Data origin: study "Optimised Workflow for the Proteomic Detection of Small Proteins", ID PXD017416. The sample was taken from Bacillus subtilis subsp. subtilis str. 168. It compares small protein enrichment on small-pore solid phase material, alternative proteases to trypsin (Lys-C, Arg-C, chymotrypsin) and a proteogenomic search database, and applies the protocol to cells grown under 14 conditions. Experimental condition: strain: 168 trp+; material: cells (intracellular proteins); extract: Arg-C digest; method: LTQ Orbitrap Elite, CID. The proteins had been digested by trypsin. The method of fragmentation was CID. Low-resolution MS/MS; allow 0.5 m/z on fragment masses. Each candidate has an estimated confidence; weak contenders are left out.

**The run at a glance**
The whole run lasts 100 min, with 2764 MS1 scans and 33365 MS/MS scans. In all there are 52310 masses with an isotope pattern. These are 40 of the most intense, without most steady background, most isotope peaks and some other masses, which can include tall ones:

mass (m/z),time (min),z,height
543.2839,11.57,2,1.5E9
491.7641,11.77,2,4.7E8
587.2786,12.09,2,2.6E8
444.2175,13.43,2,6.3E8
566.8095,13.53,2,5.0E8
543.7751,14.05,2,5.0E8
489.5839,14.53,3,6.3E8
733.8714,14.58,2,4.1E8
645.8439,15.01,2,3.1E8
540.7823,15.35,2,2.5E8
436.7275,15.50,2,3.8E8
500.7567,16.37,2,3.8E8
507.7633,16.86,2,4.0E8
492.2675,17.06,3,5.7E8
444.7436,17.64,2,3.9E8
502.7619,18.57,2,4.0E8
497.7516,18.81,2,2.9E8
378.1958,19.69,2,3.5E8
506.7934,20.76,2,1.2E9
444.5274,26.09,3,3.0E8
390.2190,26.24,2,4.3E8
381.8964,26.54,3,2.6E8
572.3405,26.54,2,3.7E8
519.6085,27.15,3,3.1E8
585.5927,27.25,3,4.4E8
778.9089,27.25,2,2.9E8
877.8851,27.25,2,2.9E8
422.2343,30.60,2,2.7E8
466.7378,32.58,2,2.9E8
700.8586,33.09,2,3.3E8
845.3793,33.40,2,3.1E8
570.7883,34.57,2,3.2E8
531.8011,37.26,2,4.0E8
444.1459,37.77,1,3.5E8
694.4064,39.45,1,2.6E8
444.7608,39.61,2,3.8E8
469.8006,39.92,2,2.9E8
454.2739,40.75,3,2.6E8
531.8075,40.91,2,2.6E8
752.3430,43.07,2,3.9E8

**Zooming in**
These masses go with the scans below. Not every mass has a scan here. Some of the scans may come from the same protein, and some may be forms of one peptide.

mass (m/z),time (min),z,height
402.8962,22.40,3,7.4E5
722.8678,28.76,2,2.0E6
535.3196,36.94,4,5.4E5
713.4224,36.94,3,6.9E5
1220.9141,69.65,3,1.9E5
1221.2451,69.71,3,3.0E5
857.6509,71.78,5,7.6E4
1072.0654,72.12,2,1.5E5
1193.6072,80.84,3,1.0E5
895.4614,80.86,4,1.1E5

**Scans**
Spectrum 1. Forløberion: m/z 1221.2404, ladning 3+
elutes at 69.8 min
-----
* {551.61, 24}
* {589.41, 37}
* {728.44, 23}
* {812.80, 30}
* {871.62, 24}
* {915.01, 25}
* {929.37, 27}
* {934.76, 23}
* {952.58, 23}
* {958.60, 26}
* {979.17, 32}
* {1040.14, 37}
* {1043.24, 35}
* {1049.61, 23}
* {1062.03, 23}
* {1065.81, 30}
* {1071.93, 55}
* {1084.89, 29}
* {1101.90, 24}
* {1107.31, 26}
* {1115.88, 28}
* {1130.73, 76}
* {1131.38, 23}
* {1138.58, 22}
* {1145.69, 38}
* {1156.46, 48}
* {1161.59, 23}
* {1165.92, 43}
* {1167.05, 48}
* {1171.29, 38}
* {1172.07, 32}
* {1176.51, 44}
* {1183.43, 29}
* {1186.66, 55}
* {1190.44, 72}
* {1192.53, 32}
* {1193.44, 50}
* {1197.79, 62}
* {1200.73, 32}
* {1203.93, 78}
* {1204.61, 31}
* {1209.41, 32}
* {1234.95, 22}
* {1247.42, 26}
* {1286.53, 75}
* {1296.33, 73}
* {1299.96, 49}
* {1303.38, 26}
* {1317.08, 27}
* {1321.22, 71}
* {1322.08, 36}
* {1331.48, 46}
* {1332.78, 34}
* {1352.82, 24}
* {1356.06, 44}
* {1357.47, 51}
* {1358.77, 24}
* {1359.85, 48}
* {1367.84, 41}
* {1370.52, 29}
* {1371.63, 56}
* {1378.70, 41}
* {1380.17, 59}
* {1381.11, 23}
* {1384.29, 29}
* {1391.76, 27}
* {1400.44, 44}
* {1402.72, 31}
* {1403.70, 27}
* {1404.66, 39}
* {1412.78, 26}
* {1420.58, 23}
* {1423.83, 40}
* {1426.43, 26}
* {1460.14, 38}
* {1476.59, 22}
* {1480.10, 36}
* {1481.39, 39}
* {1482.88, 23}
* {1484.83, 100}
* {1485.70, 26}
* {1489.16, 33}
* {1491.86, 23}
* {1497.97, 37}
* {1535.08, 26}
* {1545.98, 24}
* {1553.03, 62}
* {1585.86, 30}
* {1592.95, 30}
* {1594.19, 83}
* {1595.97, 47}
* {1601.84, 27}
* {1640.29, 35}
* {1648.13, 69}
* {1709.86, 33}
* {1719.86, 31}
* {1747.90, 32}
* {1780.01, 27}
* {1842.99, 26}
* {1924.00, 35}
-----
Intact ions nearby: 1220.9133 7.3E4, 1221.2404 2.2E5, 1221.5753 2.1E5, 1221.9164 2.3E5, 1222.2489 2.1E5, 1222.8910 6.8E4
Top hit: VGSAEETAALAAFLASEEASYITGQQISADGGSMKSI with an M+1 precursor - 55%
Fragment matches: [(1193.44, "y12"), (1378.70, "y14"), (1842.99, "y18"), (1165.92, "y23++"), (929.37, "b10"), (1402.72, "b15"), (1234.95, "b25++"), (1491.86, "b30++"), (1161.59, "b24-H2O++"), (1331.48, "b14 or y26++"), (1403.70, "b15 isotope")]

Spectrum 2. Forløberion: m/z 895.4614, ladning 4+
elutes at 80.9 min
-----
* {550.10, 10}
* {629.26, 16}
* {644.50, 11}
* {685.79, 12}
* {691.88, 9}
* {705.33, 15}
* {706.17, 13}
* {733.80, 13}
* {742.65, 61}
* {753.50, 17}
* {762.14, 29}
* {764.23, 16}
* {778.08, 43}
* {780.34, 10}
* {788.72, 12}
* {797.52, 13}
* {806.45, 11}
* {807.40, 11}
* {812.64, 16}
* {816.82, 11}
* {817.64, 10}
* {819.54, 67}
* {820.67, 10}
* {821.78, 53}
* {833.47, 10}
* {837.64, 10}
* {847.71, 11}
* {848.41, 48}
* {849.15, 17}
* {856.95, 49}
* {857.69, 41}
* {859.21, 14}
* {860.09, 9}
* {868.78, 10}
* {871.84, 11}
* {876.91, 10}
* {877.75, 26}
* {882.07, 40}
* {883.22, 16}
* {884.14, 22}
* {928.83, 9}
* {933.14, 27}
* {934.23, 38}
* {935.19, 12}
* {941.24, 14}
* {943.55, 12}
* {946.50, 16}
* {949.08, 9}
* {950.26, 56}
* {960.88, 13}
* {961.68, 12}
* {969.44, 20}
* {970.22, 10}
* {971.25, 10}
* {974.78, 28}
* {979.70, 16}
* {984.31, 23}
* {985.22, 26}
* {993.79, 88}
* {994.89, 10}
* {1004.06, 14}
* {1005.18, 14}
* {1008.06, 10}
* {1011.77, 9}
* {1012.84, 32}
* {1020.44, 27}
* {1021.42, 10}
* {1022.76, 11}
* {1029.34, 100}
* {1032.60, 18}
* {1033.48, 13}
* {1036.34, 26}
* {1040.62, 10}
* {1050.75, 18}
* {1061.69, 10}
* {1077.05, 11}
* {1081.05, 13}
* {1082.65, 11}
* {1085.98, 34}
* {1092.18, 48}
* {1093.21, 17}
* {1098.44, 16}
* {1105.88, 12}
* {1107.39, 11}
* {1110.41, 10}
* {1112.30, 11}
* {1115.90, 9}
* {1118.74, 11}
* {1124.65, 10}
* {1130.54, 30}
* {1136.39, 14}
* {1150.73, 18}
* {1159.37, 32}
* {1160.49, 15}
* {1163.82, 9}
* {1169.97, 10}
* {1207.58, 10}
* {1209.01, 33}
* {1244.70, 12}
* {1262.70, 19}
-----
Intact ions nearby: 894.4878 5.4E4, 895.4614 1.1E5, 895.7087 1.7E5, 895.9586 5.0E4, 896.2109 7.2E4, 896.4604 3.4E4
Top hit: YATAEEVANTIVFLASDAASAINGTAQRVEGGIIR - 99%
Fragment matches: [(644.50, "y6"), (742.65, "y14++"), (778.08, "y15++"), (856.95, "y17++"), (950.26, "y19++"), (993.79, "y20++"), (1029.34, "y21++"), (1085.98, "y22++"), (1159.37, "y23++"), (1209.01, "y24++"), (764.23, "b7"), (1262.70, "b12"), (934.23, "b18++"), (969.44, "b19++"), (1012.84, "b20++")]

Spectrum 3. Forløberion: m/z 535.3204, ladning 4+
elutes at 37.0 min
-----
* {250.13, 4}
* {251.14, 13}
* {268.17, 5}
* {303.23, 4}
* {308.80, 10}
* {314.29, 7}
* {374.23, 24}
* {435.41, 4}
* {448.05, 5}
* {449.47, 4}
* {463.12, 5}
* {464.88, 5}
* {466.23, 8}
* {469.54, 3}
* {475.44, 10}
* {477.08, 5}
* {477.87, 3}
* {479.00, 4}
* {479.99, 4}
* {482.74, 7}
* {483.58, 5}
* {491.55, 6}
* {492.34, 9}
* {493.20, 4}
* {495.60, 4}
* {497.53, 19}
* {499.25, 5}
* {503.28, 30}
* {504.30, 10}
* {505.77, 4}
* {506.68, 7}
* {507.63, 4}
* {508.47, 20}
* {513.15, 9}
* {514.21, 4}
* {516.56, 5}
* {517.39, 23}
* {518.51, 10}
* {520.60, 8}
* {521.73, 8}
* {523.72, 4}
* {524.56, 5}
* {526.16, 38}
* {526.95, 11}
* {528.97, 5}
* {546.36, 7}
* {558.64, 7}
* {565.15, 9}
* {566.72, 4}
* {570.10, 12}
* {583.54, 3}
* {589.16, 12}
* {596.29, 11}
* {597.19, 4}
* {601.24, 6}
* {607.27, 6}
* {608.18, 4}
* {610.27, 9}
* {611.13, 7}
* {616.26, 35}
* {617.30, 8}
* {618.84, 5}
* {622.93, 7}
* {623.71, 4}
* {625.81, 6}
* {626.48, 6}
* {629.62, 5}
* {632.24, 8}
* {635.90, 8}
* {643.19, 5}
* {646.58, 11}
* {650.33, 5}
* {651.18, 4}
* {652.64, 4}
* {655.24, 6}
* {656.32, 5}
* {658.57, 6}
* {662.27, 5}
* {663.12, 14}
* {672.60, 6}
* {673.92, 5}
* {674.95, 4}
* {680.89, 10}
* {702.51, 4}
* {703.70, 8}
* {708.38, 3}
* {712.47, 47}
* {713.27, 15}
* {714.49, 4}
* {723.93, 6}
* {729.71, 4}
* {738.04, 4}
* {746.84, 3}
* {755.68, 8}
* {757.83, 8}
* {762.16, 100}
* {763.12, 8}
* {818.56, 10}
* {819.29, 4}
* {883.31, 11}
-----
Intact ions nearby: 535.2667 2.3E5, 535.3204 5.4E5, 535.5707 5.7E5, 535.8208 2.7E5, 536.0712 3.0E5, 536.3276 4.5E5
Top hit: KVLLLGSGELGKEVVIEAQR - 99%
Fragment matches: [(303.23, "y2"), (374.23, "y3"), (503.28, "y4"), (616.26, "y5"), (308.80, "y5++"), (565.15, "y10++"), (663.12, "b13++"), (712.47, "b14++"), (475.44, "b14+++"), (762.16, "b15++"), (508.47, "b15+++"), (818.56, "b16++"), (883.31, "b17++"), (504.30, "y4 isotope"), (617.30, "y5 isotope")]

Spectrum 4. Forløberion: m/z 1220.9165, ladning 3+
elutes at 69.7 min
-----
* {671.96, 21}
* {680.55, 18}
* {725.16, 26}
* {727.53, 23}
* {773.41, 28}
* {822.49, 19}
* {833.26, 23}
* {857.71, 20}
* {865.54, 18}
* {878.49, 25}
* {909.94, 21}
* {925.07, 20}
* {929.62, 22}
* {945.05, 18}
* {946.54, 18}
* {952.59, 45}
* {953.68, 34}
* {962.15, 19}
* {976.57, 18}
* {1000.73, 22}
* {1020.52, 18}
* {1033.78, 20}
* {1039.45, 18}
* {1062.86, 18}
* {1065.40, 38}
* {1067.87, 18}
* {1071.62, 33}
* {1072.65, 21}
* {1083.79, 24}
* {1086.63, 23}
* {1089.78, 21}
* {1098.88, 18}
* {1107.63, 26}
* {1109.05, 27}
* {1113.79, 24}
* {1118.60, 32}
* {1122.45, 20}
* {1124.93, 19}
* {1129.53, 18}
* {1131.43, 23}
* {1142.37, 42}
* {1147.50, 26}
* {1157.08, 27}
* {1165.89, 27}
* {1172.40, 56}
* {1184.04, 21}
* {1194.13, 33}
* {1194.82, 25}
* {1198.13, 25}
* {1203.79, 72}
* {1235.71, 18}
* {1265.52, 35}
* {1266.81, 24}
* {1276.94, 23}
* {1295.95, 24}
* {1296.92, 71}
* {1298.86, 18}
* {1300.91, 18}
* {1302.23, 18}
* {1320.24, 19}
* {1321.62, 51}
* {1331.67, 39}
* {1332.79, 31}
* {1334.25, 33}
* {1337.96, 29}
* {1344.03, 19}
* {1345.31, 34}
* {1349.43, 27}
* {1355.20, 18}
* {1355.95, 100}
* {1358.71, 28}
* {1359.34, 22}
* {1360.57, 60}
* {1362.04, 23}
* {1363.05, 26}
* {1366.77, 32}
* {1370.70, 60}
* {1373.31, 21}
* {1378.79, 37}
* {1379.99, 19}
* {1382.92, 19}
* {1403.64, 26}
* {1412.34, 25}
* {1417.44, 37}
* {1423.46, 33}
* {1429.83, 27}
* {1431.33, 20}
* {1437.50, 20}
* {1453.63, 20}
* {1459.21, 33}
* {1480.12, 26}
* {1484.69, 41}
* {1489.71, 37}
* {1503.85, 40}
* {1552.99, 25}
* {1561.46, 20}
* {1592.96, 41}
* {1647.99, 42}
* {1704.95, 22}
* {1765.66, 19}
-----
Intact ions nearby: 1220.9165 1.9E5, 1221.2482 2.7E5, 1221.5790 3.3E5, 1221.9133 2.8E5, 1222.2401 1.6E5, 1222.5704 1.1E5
Top hit: VGSAEETAALAAFLASEEASYITGQQISADGGSMKSI - 90%
Fragment matches: [(865.54, "y9"), (952.59, "y10"), (1065.40, "y11"), (1321.62, "y13"), (1378.79, "y14"), (1592.96, "y16"), (1086.63, "y21++"), (1165.89, "y23++"), (1295.95, "y25++"), (1366.77, "y27++"), (1423.46, "y28++"), (1459.21, "y29++"), (929.62, "b10"), (1071.62, "b12"), (1489.71, "b16"), (909.94, "b19++"), (1142.37, "b23++"), (1298.86, "b26++"), (1355.20, "b27++"), (1765.66, "b36++"), (1072.65, "b12 isotope"), (1379.99, "y14 isotope")]

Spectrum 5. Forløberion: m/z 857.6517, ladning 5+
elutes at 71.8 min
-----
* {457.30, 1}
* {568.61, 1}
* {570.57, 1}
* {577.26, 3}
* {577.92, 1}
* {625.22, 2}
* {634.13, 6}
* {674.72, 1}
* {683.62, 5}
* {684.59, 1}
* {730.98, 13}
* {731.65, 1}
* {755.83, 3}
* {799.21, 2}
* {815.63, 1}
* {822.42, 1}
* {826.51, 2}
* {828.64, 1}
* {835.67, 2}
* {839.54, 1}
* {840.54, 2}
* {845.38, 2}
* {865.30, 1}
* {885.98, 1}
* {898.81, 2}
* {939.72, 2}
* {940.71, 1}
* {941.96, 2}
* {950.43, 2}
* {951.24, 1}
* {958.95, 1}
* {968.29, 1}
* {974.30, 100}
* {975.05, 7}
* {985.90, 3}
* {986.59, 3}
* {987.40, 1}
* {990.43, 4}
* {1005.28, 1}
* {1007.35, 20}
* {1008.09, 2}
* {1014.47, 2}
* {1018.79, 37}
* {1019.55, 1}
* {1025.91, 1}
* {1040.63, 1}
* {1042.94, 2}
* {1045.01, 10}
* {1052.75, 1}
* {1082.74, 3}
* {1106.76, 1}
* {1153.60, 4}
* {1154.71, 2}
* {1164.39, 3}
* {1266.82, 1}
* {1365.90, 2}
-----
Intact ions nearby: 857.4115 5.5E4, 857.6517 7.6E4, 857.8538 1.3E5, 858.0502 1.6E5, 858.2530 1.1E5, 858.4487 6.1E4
Top hit: TIIEKENPDLIVPEVEAIATDELLKLEEEGFHVIPNAR - 90%
Fragment matches: [(755.83, "y13++"), (974.30, "y26+++"), (1007.35, "y27+++"), (1045.01, "y28+++"), (1153.60, "b10"), (577.26, "b10++"), (634.13, "b11++"), (683.62, "b12++"), (1154.71, "b10 isotope")]

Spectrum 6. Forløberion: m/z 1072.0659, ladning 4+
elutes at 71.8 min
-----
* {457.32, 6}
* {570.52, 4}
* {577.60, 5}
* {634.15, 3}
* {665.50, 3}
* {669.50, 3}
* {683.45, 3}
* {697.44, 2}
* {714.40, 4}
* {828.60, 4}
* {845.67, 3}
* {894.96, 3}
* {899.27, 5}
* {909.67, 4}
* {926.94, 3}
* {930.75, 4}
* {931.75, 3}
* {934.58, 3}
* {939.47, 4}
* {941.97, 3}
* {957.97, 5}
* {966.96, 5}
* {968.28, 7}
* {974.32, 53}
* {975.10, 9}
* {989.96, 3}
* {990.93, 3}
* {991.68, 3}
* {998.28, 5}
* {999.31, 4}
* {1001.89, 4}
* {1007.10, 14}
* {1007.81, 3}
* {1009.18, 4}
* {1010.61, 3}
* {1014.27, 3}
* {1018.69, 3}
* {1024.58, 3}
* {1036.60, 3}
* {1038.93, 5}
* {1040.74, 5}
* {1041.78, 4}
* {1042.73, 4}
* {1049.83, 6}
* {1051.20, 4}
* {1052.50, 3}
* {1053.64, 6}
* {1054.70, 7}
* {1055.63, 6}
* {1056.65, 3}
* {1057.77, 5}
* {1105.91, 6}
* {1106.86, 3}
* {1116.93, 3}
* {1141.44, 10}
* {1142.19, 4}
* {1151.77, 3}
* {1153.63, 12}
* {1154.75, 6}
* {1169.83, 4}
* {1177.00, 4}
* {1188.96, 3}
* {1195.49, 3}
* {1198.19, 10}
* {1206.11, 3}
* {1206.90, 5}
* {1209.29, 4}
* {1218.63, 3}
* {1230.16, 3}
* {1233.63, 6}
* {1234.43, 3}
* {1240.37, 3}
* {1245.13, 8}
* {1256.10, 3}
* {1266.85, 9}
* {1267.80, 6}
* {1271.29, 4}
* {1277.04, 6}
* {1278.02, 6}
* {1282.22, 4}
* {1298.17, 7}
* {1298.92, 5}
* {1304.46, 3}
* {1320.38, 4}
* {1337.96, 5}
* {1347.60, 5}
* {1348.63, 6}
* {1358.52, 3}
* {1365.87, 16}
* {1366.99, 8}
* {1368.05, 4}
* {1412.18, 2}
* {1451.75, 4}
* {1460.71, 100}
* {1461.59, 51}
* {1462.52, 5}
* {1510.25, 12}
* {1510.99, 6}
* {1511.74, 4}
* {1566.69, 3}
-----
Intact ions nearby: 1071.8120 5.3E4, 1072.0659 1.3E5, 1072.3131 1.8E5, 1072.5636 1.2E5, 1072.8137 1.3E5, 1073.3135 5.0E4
Top hit: TIIEKENPDLIVPEVEAIATDELLKLEEEGFHVIPN[+0.9840]AR - 90%
Fragment matches: [(1511.74, "y13"), (1141.44, "y20++"), (1198.19, "y21++"), (1460.71, "y26++"), (974.32, "y26+++"), (1510.25, "y27++"), (457.32, "b4"), (714.40, "b6"), (828.60, "b7"), (1040.74, "b9"), (1153.63, "b10"), (1266.85, "b11"), (1365.87, "b12"), (1041.78, "b9 isotope"), (1154.75, "b10 isotope"), (1267.80, "b11 isotope"), (1366.99, "b12 isotope")]

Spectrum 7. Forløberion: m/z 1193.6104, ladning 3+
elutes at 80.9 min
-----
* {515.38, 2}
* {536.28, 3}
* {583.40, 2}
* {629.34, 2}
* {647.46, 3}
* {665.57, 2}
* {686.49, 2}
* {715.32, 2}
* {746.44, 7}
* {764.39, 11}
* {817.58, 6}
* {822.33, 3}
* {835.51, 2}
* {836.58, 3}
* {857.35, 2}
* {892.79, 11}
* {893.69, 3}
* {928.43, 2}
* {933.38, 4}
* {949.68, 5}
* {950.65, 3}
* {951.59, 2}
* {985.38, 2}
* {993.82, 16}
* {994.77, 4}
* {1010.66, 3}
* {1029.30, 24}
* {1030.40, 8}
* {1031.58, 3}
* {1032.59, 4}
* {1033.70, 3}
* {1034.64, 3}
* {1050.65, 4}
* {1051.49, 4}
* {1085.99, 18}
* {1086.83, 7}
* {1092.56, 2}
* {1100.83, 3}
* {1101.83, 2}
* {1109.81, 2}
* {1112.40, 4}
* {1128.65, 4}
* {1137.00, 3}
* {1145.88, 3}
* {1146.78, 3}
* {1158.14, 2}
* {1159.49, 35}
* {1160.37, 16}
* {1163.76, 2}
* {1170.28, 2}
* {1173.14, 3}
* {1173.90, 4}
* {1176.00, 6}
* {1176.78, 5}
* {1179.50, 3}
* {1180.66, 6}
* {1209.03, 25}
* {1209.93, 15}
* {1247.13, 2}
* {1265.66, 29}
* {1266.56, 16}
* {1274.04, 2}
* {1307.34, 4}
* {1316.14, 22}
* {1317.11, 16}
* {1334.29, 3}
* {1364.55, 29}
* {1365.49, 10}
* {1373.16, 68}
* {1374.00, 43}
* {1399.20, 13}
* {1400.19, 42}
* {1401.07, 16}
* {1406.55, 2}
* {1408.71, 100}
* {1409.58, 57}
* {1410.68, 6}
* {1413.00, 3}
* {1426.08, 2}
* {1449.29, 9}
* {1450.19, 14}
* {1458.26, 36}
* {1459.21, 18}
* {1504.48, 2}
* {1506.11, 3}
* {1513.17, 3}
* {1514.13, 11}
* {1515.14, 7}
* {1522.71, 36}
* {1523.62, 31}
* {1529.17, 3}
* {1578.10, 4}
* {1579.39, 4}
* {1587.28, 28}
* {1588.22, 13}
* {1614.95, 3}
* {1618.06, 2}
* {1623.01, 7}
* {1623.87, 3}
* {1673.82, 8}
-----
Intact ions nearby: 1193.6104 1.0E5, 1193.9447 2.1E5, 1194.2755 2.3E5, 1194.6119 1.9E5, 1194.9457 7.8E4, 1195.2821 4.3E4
Same neutral mass as scan 2, at another charge and at about the same time. Recurring here: that scan's b7, y20++, y21++, y22++, y23++ and y24++.
Top hit: YATAEEVANTIVFLASDAASAINGTAQRVEGGIIR - 90%
Fragment matches: [(515.38, "y5"), (892.79, "y18++"), (993.82, "y20++"), (1029.30, "y21++"), (1085.99, "y22++"), (1159.49, "y23++"), (1209.03, "y24++"), (1265.66, "y25++"), (1316.14, "y26++"), (1373.16, "y27++"), (1408.71, "y28++"), (1458.26, "y29++"), (1587.28, "y31++"), (536.28, "b5"), (764.39, "b7"), (835.51, "b8"), (1399.20, "y28-H2O++"), (1449.29, "y29-NH3++ or y29-H2O++"), (1522.71, "b14 or y30++")]

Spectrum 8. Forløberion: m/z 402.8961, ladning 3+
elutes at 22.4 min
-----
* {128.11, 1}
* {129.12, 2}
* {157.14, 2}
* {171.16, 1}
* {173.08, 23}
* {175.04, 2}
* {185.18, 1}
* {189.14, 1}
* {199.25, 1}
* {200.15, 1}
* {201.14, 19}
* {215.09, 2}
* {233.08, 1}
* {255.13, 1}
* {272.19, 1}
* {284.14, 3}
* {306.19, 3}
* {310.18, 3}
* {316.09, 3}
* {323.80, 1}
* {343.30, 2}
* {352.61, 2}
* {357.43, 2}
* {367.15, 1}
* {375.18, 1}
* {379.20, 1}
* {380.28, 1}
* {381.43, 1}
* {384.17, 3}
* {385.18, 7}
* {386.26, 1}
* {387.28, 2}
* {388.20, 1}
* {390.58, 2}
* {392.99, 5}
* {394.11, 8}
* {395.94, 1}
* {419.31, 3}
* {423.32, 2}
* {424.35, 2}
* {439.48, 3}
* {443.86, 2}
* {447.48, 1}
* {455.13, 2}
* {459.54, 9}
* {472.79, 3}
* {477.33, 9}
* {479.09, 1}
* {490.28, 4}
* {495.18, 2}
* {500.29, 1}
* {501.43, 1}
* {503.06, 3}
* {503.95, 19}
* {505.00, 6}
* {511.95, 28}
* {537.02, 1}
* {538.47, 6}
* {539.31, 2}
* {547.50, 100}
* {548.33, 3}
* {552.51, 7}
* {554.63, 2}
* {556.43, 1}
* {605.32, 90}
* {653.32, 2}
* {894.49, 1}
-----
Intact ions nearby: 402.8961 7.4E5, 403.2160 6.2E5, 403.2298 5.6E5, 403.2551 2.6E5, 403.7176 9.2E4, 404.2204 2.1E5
Top hit: LAKLQDDIYK - 99%
Fragment matches: [(310.18, "y2"), (423.32, "y3"), (511.95, "y8++"), (547.50, "y9++"), (392.99, "b7++")]

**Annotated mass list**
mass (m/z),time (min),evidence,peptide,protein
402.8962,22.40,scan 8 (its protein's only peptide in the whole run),LAKLQDDIYK,accA (rests on one peptide)
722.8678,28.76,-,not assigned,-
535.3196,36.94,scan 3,KVLLLGSGELGKEVVIEAQR,purT
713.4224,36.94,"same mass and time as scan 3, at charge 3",KVLLLGSGELGKEVVIEAQR,purT
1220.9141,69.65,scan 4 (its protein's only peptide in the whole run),VGSAEETAALAAFLASEEASYITGQQISADGGSMKSI,bacG (rests on one peptide)
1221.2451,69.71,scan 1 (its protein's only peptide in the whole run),VGSAEETAALAAFLASEEASYITGQQISADGGSMKSI with an M+1 precursor (uncertain),"bacG, if the peptide is right (rests on one peptide)"
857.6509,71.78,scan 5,TIIEKENPDLIVPEVEAIATDELLKLEEEGFHVIPNAR,purT
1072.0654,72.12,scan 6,TIIEKENPDLIVPEVEAIATDELLKLEEEGFHVIPN[+0.9840]AR,purT
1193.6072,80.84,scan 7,YATAEEVANTIVFLASDAASAINGTAQRVEGGIIR,yvrD
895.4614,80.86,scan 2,YATAEEVANTIVFLASDAASAINGTAQRVEGGIIR,yvrD

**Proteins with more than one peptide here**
- Scans 3, 5 and 6: 2 peptides of Formate-dependent phosphoribosylglycinamide formyltransferase (purT, P39771). These scans cover residues 6-25 and 61-98 of its 384 residues.